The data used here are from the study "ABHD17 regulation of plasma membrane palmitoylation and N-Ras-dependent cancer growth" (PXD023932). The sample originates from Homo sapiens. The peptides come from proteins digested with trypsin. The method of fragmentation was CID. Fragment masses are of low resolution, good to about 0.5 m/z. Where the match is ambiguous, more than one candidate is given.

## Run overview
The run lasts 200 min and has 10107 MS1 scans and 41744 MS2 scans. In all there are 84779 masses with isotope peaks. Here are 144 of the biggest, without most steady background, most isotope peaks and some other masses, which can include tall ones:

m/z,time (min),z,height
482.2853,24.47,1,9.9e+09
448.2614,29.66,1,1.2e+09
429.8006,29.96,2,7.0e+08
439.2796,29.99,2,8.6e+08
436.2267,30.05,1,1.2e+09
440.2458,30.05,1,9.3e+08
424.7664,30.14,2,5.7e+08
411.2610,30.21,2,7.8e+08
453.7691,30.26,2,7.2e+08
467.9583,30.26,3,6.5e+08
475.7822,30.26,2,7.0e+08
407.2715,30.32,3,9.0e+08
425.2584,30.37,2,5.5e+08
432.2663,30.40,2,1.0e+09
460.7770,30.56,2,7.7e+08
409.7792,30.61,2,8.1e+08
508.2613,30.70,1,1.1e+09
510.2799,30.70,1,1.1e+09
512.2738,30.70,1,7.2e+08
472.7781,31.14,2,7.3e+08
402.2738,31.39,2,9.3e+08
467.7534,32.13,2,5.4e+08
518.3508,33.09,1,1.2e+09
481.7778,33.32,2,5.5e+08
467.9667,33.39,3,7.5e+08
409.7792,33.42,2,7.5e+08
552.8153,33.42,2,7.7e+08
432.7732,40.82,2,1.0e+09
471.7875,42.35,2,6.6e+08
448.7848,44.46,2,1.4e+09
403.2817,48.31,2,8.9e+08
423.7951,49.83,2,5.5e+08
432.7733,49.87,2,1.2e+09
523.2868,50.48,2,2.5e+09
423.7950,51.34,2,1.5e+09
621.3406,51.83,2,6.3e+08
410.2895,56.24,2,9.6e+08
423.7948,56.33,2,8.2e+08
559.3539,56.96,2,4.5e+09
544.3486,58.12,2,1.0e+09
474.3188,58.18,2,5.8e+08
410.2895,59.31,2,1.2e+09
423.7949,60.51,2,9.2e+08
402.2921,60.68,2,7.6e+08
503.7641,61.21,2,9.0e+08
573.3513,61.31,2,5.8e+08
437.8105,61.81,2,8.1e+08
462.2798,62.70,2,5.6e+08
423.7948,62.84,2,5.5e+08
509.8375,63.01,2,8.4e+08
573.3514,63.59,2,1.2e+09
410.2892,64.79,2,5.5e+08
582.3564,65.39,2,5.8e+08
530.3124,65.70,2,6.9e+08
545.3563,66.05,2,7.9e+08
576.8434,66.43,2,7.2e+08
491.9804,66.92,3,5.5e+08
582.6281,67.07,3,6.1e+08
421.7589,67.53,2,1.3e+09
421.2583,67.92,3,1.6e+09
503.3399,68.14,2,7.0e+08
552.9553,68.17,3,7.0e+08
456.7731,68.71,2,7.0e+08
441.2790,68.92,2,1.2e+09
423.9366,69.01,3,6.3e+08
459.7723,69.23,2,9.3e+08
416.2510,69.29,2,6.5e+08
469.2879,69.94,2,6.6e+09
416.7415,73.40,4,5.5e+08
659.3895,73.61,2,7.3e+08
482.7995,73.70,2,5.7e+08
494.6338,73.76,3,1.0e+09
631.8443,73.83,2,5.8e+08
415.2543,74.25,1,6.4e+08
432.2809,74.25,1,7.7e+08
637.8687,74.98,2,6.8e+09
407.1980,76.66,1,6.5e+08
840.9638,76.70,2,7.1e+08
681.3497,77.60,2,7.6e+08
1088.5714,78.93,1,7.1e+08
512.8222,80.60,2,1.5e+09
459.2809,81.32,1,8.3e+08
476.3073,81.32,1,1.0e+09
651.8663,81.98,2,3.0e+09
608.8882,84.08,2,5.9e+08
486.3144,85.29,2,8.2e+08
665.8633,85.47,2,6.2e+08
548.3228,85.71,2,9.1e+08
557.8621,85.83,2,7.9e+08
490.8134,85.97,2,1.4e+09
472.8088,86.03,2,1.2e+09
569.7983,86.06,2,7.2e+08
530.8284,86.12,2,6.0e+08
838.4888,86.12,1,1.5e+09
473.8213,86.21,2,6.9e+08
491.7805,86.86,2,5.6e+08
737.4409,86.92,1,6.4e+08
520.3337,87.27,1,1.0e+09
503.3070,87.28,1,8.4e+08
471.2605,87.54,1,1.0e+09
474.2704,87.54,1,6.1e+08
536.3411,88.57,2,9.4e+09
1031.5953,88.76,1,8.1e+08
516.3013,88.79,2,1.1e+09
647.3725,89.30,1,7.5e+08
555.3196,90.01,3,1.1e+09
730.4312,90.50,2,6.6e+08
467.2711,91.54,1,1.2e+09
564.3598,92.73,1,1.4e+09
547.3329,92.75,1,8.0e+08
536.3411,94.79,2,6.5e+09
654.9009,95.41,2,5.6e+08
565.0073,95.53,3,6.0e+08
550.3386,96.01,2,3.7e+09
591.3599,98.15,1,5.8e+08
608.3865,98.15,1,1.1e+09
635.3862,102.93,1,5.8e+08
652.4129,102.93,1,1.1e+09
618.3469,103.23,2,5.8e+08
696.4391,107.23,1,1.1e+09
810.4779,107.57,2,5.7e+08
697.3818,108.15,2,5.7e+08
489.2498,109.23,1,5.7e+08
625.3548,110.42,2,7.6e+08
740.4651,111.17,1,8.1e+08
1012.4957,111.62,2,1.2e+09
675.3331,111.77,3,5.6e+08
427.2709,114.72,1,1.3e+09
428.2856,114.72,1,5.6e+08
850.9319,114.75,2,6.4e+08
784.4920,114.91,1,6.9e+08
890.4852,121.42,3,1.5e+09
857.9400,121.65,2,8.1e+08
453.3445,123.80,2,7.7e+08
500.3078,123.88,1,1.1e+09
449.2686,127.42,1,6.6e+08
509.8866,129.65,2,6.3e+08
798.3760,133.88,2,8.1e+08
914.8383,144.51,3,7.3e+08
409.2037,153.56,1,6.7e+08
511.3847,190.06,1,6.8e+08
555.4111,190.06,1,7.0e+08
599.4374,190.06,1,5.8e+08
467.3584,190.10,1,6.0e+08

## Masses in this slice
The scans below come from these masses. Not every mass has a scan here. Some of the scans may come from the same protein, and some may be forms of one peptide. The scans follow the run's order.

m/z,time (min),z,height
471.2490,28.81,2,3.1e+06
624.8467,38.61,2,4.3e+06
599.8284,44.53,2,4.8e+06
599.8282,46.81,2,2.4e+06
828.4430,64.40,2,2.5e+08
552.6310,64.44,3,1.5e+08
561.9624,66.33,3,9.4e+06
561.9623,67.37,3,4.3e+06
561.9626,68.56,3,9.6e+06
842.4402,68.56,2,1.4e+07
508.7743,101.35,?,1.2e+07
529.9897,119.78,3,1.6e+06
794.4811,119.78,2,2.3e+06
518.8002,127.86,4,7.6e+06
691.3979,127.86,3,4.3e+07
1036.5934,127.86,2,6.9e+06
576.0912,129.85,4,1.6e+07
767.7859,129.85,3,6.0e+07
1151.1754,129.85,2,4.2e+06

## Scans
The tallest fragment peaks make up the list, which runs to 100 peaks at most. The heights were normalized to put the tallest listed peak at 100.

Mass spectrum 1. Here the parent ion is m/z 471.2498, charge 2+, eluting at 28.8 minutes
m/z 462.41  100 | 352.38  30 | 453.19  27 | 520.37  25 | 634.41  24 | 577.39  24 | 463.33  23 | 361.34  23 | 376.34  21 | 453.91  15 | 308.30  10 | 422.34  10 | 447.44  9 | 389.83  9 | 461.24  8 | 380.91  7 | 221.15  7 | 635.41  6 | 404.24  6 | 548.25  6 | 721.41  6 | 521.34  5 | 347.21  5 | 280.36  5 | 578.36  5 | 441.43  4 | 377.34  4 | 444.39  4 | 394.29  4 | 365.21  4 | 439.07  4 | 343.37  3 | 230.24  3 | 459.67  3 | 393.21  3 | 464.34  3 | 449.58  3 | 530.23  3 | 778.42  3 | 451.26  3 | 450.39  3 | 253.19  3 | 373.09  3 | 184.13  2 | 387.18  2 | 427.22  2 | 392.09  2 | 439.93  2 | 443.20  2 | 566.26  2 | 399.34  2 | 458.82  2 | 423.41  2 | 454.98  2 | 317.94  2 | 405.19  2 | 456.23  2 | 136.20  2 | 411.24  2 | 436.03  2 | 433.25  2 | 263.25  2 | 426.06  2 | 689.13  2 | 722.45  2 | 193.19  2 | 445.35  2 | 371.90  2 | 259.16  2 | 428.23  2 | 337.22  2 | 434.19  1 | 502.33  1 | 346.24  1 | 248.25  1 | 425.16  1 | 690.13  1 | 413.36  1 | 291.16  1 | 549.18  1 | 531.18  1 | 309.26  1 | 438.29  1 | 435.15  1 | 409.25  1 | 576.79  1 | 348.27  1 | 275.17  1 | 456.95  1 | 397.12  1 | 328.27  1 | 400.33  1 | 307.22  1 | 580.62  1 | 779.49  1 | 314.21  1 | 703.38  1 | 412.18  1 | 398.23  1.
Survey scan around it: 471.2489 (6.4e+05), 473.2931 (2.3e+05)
Top hit: YGSGGGSK(tmt)
Confidence in the match: 0.99
Source protein: Keratin, type II cytoskeletal 2 epidermal (KRT2, P35908) (or a close relative), a common contaminant
Annotated peaks:
  221.15 b(2)
  308.30 b(3)
  347.21 b(4)-18
  352.38 y(6)-18^2+
  361.34 y(6)^2+
  365.21 b(4)
  376.34 y(1)
  377.34 y(1) isotope
  389.83 y(7)^2+
  404.24 b(5)-18
  405.19 b(5)-18 isotope
  422.34 b(5)
  423.41 b(5) isotope
  451.26 a(6)
  461.24 b(6)-18
  462.41 parent-18^2+
  463.33 y(2)
  464.34 y(2) isotope
  520.37 y(3)
  521.34 y(3) isotope
  548.25 b(7)-18
  549.18 b(7)-18 isotope
  577.39 y(4)
  578.36 y(4) isotope
  634.41 y(5)
  635.41 y(5) isotope
  721.41 y(6)
  722.45 y(6) isotope
  778.42 y(7)
  779.49 y(7) isotope

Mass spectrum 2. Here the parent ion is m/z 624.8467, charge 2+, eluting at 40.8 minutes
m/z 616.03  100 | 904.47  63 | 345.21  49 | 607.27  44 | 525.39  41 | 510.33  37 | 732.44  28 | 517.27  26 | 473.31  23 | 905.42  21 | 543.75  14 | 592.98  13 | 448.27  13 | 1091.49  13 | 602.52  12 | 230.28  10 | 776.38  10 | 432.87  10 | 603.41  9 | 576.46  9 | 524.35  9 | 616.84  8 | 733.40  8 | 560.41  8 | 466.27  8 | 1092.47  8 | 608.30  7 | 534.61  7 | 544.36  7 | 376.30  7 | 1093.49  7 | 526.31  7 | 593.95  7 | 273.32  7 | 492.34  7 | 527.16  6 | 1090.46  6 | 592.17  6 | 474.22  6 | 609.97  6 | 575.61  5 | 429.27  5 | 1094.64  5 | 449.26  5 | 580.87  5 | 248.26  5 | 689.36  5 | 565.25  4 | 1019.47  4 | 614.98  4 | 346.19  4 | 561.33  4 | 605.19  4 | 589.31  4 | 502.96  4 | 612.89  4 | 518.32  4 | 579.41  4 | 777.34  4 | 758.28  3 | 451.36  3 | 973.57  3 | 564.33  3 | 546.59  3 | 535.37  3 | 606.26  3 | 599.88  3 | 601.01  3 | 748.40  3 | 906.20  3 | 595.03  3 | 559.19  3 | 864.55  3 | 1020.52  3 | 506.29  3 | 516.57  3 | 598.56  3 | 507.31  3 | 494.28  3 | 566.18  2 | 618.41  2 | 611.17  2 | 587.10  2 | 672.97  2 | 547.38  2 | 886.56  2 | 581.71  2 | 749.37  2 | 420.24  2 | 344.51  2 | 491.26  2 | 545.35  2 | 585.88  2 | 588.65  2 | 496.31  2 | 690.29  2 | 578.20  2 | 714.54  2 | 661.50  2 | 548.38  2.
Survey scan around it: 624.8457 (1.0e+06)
Top hit: (tmt)-QDSESPK(tmt)
Confidence in the match: 0.40
Runners-up: (tmt)-DQSESPK(tmt), probability 0.10; anything else, probability 0.50
Source protein: Zinc finger protein 800 (ZNF800, Q2TB10), if the peptide is right
Annotated peaks, assuming the first:
  345.21 y(4)^2+
  376.30 y(1)
  473.31 b(2) or y(2)
  616.03 parent-18^2+
  776.38 b(5) or y(5)

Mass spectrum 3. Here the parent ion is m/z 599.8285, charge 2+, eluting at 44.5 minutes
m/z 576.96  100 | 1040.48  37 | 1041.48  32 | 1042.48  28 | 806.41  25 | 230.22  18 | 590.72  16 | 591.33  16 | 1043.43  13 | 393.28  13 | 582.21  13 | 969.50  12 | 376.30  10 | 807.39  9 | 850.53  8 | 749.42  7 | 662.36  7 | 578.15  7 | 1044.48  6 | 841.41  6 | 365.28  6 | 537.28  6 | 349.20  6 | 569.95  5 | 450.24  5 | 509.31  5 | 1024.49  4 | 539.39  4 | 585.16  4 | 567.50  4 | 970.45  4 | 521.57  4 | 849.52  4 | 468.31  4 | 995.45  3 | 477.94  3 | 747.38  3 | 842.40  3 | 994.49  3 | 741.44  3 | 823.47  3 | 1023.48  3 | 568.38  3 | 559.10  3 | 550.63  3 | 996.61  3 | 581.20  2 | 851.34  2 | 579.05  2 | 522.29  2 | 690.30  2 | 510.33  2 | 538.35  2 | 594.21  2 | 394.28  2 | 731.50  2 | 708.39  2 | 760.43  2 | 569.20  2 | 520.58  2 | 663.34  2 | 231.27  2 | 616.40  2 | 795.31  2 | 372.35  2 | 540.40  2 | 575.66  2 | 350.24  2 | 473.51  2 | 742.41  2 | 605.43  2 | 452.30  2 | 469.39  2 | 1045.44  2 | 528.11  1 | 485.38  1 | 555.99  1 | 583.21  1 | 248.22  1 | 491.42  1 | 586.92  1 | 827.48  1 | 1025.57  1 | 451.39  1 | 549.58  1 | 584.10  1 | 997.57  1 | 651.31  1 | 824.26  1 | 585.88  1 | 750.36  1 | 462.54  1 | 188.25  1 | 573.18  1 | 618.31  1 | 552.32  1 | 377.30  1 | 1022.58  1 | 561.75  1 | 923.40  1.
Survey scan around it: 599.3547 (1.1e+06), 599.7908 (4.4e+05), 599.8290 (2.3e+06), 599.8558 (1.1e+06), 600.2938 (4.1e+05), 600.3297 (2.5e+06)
Top hit: (tmt)-YGSGGGS(fo)K(tmt)
Confidence in the match: 0.90
Source protein: Keratin, type II cytoskeletal 2 epidermal (KRT2, P35908) (or a close relative), a common contaminant
Annotated peaks:
  365.28 a(1)
  376.30 y(1)
  377.30 y(1) isotope
  393.28 b(1)
  394.28 b(1) isotope
  450.24 b(2)
  451.39 b(2) isotope
  509.31 a(3)
  537.28 b(3)
  538.35 b(3) isotope
  590.72 parent-18^2+
  594.21 b(4)
  662.36 y(5)
  663.34 y(5) isotope
  690.30 b(6)-18
  708.39 b(6)
  749.42 y(6)
  750.36 y(6) isotope
  806.41 y(7)
  807.39 y(7) isotope
  823.47 b(7)

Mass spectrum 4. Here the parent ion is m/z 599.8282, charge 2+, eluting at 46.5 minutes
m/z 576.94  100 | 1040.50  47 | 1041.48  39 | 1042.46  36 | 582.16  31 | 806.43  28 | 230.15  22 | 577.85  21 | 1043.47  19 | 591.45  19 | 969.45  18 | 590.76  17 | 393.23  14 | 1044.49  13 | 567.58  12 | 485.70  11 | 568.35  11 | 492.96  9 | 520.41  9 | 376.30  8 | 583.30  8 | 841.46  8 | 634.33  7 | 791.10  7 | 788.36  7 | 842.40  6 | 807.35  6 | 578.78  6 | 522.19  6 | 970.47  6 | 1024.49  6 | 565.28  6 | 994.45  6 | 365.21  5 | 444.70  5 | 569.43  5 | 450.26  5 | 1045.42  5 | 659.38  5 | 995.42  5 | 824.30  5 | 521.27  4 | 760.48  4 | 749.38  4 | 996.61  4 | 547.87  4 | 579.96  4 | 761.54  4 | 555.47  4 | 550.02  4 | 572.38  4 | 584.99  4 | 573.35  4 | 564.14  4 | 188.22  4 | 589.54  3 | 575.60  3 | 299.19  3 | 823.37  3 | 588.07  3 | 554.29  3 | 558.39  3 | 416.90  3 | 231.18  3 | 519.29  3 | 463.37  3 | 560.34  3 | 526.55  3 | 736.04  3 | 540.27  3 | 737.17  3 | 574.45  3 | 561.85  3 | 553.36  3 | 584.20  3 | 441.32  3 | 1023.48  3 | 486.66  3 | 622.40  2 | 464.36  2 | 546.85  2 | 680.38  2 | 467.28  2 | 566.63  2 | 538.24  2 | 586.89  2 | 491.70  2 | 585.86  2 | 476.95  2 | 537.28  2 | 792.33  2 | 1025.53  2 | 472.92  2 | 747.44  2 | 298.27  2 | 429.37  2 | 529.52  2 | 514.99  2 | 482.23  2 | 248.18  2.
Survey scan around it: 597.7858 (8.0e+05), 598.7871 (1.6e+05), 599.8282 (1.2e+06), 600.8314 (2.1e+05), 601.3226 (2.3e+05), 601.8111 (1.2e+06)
Same precursor as scan 3, but 2 min later. A modification may sit on another residue here, which would move the fragments between the two sites. Recurring here: scan 3's b(1), b(2), b(7), y(1), y(6) and y(7).
Top hit: (tmt)-YGS(fo)GGGSK(tmt)
Confidence in the match: 0.90
Source protein: Keratin, type II cytoskeletal 2 epidermal (KRT2, P35908) (or a close relative), a common contaminant
Annotated peaks:
  365.21 a(1)
  376.30 y(1)
  393.23 b(1)
  450.26 b(2)
  463.37 y(2)
  520.41 y(3)
  521.27 y(3) isotope
  537.28 a(3)
  560.34 y(4)-17
  565.28 b(3)
  590.76 parent-18^2+
  622.40 b(4)
  634.33 y(5)
  749.38 y(6)
  788.36 y(7)-18
  806.43 y(7)
  807.35 y(7) isotope
  823.37 b(7)

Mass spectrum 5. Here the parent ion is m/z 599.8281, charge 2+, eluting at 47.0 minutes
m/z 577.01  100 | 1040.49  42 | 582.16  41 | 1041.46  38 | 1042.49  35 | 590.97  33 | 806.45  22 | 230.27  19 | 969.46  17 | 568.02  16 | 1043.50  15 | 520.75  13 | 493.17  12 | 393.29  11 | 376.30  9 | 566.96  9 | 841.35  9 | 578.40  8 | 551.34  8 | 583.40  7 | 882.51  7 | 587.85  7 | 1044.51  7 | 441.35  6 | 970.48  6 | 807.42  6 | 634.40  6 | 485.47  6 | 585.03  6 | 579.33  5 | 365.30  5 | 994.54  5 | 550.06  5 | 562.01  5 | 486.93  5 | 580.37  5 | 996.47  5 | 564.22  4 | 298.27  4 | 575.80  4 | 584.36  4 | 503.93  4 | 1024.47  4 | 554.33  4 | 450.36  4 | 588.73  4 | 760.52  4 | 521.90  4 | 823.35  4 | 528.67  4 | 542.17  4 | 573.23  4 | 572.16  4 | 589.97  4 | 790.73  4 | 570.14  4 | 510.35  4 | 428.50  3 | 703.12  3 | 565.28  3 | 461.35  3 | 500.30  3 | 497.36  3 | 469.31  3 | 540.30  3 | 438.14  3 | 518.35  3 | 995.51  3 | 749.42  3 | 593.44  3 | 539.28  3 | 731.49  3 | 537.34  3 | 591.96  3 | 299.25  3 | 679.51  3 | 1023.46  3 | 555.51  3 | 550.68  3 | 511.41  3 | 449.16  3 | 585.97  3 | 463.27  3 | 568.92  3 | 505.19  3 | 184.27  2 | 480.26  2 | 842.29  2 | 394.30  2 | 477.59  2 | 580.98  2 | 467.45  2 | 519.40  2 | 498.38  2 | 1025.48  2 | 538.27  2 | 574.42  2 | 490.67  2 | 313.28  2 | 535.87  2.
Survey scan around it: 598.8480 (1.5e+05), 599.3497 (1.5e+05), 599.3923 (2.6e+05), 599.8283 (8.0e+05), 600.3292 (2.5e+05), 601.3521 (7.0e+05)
Same precursor as scan 4. Shared peaks include that scan's b(1), b(2), b(7), y(1), y(2), y(5), y(6) and y(7).
Top hit: (tmt)-YGS(fo)GGGSK(tmt)
Confidence in the match: 0.90
Source protein: Keratin, type II cytoskeletal 2 epidermal (KRT2, P35908) (or a close relative), a common contaminant
Annotated peaks:
  365.30 a(1)
  376.30 y(1)
  393.29 b(1)
  394.30 b(1) isotope
  450.36 b(2)
  463.27 y(2)
  537.34 a(3)
  590.97 parent-18^2+
  634.40 y(5)
  749.42 y(6)
  806.45 y(7)
  807.42 y(7) isotope
  823.35 b(7)

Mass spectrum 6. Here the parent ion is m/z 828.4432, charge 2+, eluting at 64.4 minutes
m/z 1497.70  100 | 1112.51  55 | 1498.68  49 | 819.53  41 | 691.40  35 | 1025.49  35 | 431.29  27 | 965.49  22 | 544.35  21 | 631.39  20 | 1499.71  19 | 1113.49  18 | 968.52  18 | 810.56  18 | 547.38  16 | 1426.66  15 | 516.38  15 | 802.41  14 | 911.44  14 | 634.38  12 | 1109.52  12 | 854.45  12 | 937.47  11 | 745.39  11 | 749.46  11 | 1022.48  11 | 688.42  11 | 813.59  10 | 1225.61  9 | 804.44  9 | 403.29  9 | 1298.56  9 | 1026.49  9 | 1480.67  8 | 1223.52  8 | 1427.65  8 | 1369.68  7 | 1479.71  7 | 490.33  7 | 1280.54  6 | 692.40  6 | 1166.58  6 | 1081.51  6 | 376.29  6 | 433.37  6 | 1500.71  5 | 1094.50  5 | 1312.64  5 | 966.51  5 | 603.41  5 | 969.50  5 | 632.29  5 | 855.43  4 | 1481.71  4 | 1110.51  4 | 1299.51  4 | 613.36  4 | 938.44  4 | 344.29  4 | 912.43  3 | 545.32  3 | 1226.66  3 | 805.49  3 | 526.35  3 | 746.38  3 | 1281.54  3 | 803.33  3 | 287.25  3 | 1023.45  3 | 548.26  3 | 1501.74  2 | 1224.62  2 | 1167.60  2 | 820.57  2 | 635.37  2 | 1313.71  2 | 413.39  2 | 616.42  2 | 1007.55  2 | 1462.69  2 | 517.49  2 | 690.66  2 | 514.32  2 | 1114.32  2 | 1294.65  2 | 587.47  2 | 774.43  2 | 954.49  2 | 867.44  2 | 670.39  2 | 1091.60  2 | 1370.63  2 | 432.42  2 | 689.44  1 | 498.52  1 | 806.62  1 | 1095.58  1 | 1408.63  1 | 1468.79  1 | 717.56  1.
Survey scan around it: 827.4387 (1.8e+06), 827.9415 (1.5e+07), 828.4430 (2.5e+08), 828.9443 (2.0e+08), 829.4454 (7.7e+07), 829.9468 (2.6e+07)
Top hit: (tmt)-GGSISGGGYGSGGGK(tmt)
Confidence in the match: 0.99
Source protein: Keratin, type II cytoskeletal 2 epidermal (KRT2, P35908) (or a close relative), a common contaminant
Annotated peaks:
  287.25 b(1)
  344.29 b(2)
  376.29 y(1)
  403.29 a(3)
  431.29 b(3)
  432.42 b(3) isotope
  433.37 y(2)
  490.33 y(3)
  516.38 a(4)
  526.35 b(4)-18
  544.35 b(4)
  545.32 b(4) isotope
  547.38 y(4)
  548.26 y(4) isotope
  603.41 a(5)
  616.42 y(5)-18
  631.39 b(5)
  632.29 b(5) isotope
  634.38 y(5)
  635.37 y(5) isotope
  670.39 b(6)-18
  688.42 b(6)
  689.44 b(6) isotope
  691.40 y(6)
  692.40 y(6) isotope
  745.39 b(7)
  746.38 b(7) isotope
  802.41 b(8)
  803.33 b(8) isotope
  819.53 parent-18^2+
  854.45 y(7)
  855.43 y(7) isotope
  911.44 y(8)
  912.43 y(8) isotope
  937.47 a(9)
  965.49 b(9)
  966.51 b(9) isotope
  968.52 y(9)
  969.50 y(9) isotope
  1007.55 y(10)-18
  1022.48 b(10)
  1023.45 b(10) isotope
  1025.49 y(10)
  1026.49 y(10) isotope
  1081.51 a(11)
  1094.50 y(11)-18
  1109.52 b(11)
  1110.51 b(11) isotope
  1112.51 y(11)
  1113.49 y(11) isotope
  1166.58 b(12)
  1167.60 b(12) isotope
  1223.52 b(13)
  1224.62 b(13) isotope
  1225.61 y(12)
  1226.66 y(12) isotope
  1280.54 b(14)
  1281.54 b(14) isotope
  1294.65 y(13)-18
  1312.64 y(13)
  1313.71 y(13) isotope
  1369.68 y(14)
  1370.63 y(14) isotope

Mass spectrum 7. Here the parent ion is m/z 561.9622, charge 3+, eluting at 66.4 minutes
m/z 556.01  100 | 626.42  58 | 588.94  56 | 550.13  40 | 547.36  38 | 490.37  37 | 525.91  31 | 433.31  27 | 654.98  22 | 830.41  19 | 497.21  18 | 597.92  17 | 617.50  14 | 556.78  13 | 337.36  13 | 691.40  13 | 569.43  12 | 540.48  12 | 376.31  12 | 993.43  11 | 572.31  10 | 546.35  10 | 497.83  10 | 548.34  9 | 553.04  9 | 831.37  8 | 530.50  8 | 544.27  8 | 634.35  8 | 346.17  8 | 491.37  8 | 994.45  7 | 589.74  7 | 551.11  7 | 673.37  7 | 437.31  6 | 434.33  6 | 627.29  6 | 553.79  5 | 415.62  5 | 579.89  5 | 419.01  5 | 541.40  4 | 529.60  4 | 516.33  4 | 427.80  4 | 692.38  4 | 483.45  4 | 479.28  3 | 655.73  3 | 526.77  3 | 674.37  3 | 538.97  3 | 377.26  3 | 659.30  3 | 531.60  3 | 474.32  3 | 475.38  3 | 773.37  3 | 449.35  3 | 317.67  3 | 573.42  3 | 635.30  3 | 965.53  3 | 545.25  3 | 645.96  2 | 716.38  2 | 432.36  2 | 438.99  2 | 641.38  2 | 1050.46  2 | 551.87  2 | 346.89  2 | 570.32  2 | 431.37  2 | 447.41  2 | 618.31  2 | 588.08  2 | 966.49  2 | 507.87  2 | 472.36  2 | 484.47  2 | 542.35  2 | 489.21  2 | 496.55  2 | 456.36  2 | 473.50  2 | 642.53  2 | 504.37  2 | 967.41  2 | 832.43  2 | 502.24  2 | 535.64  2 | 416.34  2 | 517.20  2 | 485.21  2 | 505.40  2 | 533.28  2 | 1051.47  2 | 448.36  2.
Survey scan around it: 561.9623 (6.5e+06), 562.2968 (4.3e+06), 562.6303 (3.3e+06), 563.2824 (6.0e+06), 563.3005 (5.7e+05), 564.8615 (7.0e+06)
Compared with scan 6, this peptide measures about 27.99 Da heavier. Recurring here: scan 6's b(3), b(4), y(1), y(2), y(3), y(4), y(5) and y(6). Moved by the same mass: scan 6's b(5) to 659.30, b(6) to 716.38, b(7) to 773.37, b(8) to 830.41, b(9) to 993.43.
Top hit: (tmt)-GGSIS(fo)GGGYGSGGGK(tmt)
Confidence in the match: 0.60
Runners-up: (tmt)-GGS(fo)ISGGGYGSGGGK(tmt), probability 0.25; anything else, probability 0.15
Source protein: Keratin, type II cytoskeletal 2 epidermal (KRT2, P35908) (or a close relative), a common contaminant
Annotated peaks, assuming the first:
  376.31 y(1)
  377.26 y(1) isotope
  427.80 y(7)^2+
  431.37 b(3)
  433.31 y(2)
  434.33 y(2) isotope
  490.37 y(3)
  491.37 y(3) isotope
  497.21 b(9)^2+
  525.91 b(10)^2+
  544.27 b(4)
  545.25 b(4) isotope
  547.36 y(4)
  548.34 y(4) isotope
  556.01 parent-18^3+
  569.43 b(11)^2+
  588.94 b(12)-18^2+
  597.92 b(12)^2+
  626.42 b(13)^2+
  634.35 y(5)
  635.30 y(5) isotope
  641.38 b(5)-18
  654.98 b(14)^2+
  659.30 b(5)
  673.37 y(6)-18
  691.40 y(6)
  692.38 y(6) isotope
  716.38 b(6)
  773.37 b(7)
  830.41 b(8)
  831.37 b(8) isotope
  993.43 b(9)
  994.45 b(9) isotope
  1050.46 b(10)
  1051.47 b(10) isotope

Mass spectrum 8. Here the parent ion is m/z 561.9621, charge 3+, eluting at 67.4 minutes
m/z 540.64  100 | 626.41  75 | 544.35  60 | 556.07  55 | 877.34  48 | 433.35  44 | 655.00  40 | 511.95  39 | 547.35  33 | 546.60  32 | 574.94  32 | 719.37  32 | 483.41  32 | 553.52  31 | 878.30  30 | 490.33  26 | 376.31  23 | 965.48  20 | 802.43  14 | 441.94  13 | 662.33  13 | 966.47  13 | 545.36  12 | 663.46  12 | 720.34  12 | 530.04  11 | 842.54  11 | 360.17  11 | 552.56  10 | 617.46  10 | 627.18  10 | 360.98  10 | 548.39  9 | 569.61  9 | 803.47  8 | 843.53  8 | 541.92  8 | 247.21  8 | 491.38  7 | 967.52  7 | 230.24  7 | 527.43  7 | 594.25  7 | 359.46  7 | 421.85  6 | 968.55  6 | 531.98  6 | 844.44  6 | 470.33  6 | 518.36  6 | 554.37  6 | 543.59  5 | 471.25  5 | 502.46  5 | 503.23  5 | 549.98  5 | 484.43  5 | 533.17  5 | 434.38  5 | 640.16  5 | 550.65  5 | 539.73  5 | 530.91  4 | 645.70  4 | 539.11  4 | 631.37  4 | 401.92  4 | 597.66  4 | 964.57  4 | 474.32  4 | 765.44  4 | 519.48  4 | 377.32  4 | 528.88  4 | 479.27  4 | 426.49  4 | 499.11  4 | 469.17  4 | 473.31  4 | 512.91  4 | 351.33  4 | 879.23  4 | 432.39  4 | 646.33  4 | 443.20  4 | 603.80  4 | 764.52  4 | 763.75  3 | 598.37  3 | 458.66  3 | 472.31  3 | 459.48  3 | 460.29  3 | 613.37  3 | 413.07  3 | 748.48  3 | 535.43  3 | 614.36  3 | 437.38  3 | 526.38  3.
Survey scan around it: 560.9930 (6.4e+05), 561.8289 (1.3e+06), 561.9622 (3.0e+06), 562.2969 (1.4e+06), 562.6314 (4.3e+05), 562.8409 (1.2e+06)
Against scan 6, the neutral mass is about 27.99 Da heavier. Shared peaks include scan 6's b(4), b(5), b(8), b(9), y(1), y(2), y(3) and y(4). Shifted by that mass: scan 6's y(5) to 662.33, y(6) to 719.37.
Top hit: (tmt)-GGSISGGGYGS(fo)GGGK(tmt)
Confidence in the match: 0.90
Source protein: Keratin, type II cytoskeletal 2 epidermal (KRT2, P35908) (or a close relative), a common contaminant
Annotated peaks:
  360.17 y(6)^2+
  376.31 y(1)
  377.32 y(1) isotope
  433.35 y(2)
  434.38 y(2) isotope
  441.94 y(7)^2+
  483.41 b(9)^2+
  490.33 y(3)
  491.38 y(3) isotope
  511.95 b(10)^2+
  544.35 b(4)
  545.36 b(4) isotope
  547.35 y(4)
  548.39 y(4) isotope
  556.07 parent-18^3+
  569.61 b(11)^2+
  613.37 b(5)-18
  617.46 b(13)-18^2+
  626.41 b(13)^2+
  631.37 b(5)
  655.00 b(14)^2+
  662.33 y(5)
  719.37 y(6)
  720.34 y(6) isotope
  802.43 b(8)
  803.47 b(8) isotope
  965.48 b(9)
  966.47 b(9) isotope

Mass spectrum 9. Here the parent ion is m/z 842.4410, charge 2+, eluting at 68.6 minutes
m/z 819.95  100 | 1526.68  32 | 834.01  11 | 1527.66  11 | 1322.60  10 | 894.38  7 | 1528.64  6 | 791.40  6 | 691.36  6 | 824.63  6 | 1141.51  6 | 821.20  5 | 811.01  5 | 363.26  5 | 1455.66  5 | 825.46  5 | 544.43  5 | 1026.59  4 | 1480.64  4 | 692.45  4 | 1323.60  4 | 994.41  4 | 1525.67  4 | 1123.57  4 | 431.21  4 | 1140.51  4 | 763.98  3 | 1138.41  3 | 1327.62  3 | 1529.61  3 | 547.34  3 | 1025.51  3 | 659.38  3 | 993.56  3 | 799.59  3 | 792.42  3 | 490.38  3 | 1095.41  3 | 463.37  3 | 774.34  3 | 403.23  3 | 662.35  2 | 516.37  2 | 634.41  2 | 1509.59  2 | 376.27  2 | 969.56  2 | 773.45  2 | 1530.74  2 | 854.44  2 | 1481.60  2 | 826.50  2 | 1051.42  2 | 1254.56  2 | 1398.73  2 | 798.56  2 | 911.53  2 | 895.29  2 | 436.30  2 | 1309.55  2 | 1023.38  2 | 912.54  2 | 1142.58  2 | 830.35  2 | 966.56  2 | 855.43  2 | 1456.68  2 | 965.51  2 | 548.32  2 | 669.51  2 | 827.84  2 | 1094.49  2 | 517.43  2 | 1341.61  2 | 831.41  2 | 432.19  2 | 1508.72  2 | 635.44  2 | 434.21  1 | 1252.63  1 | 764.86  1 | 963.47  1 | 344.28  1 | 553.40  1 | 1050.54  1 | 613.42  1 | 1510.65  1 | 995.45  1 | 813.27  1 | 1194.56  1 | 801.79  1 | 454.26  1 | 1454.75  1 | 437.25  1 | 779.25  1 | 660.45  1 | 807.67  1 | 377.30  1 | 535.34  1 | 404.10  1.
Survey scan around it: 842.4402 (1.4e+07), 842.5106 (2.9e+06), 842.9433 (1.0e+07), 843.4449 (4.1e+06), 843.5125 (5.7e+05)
Same neutral mass as scan 8, in a different charge state. A modification may sit on another residue here, which would move the fragments between the two sites. Recurring here: that scan's b(4), y(1), y(3) and y(4).
Top hit: (tmt)-GGSIS(fo)GGGYGSGGGK(tmt)
Confidence in the match: 0.90
Source protein: Keratin, type II cytoskeletal 2 epidermal (KRT2, P35908) (or a close relative), a common contaminant
Annotated peaks:
  376.27 y(1)
  403.23 a(3)
  431.21 b(3)
  490.38 y(3)
  516.37 a(4)
  544.43 b(4)
  547.34 y(4)
  634.41 y(5)
  659.38 b(5)
  660.45 b(5) isotope
  691.36 y(6)
  773.45 b(7)
  854.44 y(7)
  894.38 y(8)-17
  895.29 y(8)-17 isotope
  911.53 y(8)
  993.56 b(9)
  1025.51 y(10)
  1123.57 y(11)-17
  1140.51 y(11)
  1322.60 y(13)-18

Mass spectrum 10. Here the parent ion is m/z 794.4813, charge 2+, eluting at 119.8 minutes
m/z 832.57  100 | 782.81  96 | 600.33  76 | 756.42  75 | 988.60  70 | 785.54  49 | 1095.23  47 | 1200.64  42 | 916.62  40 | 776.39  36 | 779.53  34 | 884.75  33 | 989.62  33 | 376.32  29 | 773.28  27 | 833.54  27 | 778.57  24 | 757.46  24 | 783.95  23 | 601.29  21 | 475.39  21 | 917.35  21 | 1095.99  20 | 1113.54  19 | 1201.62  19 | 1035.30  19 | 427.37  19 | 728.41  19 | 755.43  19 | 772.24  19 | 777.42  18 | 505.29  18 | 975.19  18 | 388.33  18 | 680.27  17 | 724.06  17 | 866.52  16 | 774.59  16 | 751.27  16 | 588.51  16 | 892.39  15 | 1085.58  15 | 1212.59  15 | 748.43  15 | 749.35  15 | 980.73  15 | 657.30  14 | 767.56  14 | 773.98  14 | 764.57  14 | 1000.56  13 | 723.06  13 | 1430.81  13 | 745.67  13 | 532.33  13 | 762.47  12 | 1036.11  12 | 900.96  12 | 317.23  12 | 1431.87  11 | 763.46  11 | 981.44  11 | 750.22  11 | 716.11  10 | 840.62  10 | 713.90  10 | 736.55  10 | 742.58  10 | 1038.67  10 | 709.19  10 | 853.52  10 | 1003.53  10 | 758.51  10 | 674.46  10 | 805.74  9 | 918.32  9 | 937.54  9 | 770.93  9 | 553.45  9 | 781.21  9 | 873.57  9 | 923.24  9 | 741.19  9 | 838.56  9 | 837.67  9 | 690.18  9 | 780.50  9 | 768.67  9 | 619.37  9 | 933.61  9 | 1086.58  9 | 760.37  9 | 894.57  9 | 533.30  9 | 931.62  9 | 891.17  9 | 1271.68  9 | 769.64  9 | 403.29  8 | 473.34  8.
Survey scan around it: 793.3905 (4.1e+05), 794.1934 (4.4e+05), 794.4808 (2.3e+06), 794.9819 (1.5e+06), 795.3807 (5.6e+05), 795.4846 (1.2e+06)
Top hit: (tmt)-SAPDGVPFIVK(tmt)
Confidence in the match: 0.99
Source protein: Rho GTPase-activating protein 45 (ARHGAP45, Q92619)
Annotated peaks:
  317.23 b(1)
  376.32 y(1)
  388.33 b(2)
  475.39 y(2)
  588.51 y(3)
  600.33 b(4)
  601.29 b(4) isotope
  657.30 b(5)
  756.42 b(6)
  757.46 b(6) isotope
  785.54 parent-18^2+
  832.57 y(5)
  833.54 y(5) isotope
  853.52 b(7)
  931.62 y(6)
  988.60 y(7)
  989.62 y(7) isotope
  1000.56 b(8)
  1113.54 b(9)
  1200.64 y(9)
  1201.62 y(9) isotope
  1271.68 y(10)

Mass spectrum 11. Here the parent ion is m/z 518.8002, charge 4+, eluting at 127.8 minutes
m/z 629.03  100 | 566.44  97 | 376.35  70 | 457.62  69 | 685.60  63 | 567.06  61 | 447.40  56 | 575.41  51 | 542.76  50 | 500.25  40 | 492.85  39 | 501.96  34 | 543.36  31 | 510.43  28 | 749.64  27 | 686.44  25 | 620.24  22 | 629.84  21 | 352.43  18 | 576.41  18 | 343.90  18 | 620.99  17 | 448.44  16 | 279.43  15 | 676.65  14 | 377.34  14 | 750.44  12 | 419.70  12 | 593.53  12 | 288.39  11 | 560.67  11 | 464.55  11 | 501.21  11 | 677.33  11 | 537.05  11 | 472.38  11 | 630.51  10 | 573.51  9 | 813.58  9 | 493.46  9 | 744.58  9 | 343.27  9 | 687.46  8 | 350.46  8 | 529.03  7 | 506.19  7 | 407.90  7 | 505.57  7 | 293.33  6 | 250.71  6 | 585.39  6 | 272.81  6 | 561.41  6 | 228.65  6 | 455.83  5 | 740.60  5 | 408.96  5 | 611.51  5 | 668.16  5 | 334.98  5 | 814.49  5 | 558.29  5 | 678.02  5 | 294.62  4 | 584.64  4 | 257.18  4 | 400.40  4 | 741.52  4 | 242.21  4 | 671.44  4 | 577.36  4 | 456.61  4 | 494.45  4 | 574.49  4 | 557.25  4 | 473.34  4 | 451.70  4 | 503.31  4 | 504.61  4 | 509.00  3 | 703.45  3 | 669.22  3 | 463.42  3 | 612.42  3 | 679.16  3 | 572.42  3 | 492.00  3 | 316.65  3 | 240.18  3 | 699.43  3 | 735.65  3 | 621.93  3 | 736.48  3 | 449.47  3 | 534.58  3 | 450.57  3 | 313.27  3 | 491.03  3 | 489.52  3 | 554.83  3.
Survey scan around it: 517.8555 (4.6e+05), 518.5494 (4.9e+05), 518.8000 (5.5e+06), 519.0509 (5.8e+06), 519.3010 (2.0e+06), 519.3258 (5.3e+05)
Top hit: NK(tmt)LNDLEEALQQAK(tmt)
Confidence in the match: 0.99
Source protein: Keratin, type II cytoskeletal 2 epidermal (KRT2, P35908) (or a close relative), a common contaminant
Annotated peaks:
  288.39 y(3)^2+
  352.43 y(4)^2+
  376.35 y(1)
  377.34 y(1) isotope
  447.40 y(2)
  448.44 y(2) isotope
  464.55 b(6)^2+
  472.38 b(2)
  473.34 b(2) isotope
  573.51 y(8)^2+
  575.41 y(3)
  576.41 y(3) isotope
  585.39 b(3)
  593.53 b(8)^2+
  629.03 b(9)^2+
  676.65 b(10)-18^2+
  685.60 b(10)^2+
  699.43 b(4)
  703.45 y(4)
  744.58 y(11)^2+
  749.64 b(11)^2+
  813.58 b(12)^2+

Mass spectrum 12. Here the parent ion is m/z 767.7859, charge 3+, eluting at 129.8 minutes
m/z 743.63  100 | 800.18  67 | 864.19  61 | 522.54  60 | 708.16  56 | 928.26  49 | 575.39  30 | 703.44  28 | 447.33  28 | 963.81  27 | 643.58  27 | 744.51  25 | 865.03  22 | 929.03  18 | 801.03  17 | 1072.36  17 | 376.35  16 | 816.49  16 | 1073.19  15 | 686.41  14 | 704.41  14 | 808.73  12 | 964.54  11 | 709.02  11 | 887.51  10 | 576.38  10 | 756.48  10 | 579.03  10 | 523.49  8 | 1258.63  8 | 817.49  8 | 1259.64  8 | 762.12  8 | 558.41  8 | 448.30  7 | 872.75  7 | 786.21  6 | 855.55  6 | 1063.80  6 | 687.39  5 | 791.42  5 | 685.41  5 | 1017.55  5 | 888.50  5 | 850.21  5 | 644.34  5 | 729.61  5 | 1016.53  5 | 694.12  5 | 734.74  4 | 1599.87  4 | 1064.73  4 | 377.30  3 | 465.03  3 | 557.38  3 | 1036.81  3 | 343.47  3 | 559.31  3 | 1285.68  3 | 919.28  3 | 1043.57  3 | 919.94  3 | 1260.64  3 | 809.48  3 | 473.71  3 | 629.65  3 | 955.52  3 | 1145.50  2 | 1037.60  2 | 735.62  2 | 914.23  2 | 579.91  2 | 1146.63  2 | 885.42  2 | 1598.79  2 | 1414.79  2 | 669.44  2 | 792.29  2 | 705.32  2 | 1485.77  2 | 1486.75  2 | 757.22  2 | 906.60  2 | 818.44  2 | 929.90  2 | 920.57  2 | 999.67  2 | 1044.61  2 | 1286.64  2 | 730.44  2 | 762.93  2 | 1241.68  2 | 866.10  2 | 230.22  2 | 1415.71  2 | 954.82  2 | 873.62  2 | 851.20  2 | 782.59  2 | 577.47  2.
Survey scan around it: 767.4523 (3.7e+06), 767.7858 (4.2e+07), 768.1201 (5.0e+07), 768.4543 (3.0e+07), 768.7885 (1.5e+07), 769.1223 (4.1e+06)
Against scan 11, this peptide measures about 229.16 Da heavier. Shared peaks include that scan's y(1), y(2), y(3) and y(4). Shifted by that mass, divided by the ion's charge: scan 11's b(6)^2+ to 579.03, b(8)^2+ to 708.16, b(9)^2+ to 743.63, b(10)^2+ to 800.18, b(11)^2+ to 864.19.
Top hit: (tmt)-NK(tmt)LNDLEEALQQAK(tmt)
Confidence in the match: 0.99
Source protein: Keratin, type II cytoskeletal 2 epidermal (KRT2, P35908) (or a close relative), a common contaminant
Annotated peaks:
  376.35 y(1)
  377.30 y(1) isotope
  447.33 y(2)
  448.30 y(2) isotope
  522.54 b(5)^2+
  557.38 y(3)-18
  558.41 y(3)-17
  559.31 y(3)-17 isotope
  575.39 y(3)
  576.38 y(3) isotope
  579.03 b(6)^2+
  643.58 b(7)^2+
  685.41 y(4)-18
  686.41 y(4)-17
  703.44 y(4)
  704.41 y(4) isotope
  708.16 b(8)^2+
  743.63 b(9)^2+
  800.18 b(10)^2+
  816.49 y(5)
  817.49 y(5) isotope
  864.19 b(11)^2+
  887.51 y(6)
  888.50 y(6) isotope
  928.26 b(12)^2+
  963.81 b(13)^2+
  1016.53 y(7)
  1043.57 b(5)
  1044.61 b(5) isotope
  1145.50 y(8)
  1258.63 y(9)
  1259.64 y(9) isotope
  1285.68 b(7)
  1286.64 b(7) isotope
  1414.79 b(8)
  1415.71 b(8) isotope
  1485.77 b(9)
  1486.75 b(9) isotope
  1598.79 b(10)

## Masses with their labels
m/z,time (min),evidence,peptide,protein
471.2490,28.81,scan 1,YGSGGGSK(tmt),"KRT2 (or a close relative), a contaminant"
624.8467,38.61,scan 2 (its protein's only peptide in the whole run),(tmt)-QDSESPK(tmt) (only a guess),"ZNF800, if the peptide is right (rests on one peptide)"
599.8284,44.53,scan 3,(tmt)-YGSGGGS(fo)K(tmt),"KRT2 (or a close relative), a contaminant"
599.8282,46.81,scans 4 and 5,(tmt)-YGS(fo)GGGSK(tmt),"KRT2 (or a close relative), a contaminant"
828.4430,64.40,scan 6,(tmt)-GGSISGGGYGSGGGK(tmt),"KRT2 (or a close relative), a contaminant"
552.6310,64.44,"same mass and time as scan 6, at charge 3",(tmt)-GGSISGGGYGSGGGK(tmt),"KRT2 (or a close relative), a contaminant"
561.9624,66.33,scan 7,(tmt)-GGSIS(fo)GGGYGSGGGK(tmt) (site uncertain),"KRT2 (or a close relative), a contaminant"
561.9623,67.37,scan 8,(tmt)-GGSISGGGYGS(fo)GGGK(tmt),"KRT2 (or a close relative), a contaminant"
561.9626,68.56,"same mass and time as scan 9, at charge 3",(tmt)-GGSIS(fo)GGGYGSGGGK(tmt),"KRT2 (or a close relative), a contaminant"
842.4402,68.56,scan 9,(tmt)-GGSIS(fo)GGGYGSGGGK(tmt),"KRT2 (or a close relative), a contaminant"
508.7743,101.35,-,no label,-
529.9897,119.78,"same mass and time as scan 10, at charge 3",(tmt)-SAPDGVPFIVK(tmt),ARHGAP45
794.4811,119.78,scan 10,(tmt)-SAPDGVPFIVK(tmt),ARHGAP45
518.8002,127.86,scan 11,NK(tmt)LNDLEEALQQAK(tmt),"KRT2 (or a close relative), a contaminant"
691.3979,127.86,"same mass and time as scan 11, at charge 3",NK(tmt)LNDLEEALQQAK(tmt),"KRT2 (or a close relative), a contaminant"
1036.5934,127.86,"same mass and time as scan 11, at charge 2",NK(tmt)LNDLEEALQQAK(tmt),"KRT2 (or a close relative), a contaminant"
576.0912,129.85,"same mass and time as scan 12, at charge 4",(tmt)-NK(tmt)LNDLEEALQQAK(tmt),"KRT2 (or a close relative), a contaminant"
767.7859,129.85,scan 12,(tmt)-NK(tmt)LNDLEEALQQAK(tmt),"KRT2 (or a close relative), a contaminant"
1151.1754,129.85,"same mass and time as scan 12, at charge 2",(tmt)-NK(tmt)LNDLEEALQQAK(tmt),"KRT2 (or a close relative), a contaminant"

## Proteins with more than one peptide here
- Scans 1, 3, 4, 5, 6, 7, 8, 9, 11 and 12: 3 peptides of Keratin, type II cytoskeletal 2 epidermal (KRT2, P35908), a common contaminant. These scans cover residues 440-453 and 573-595 of its 639 residues.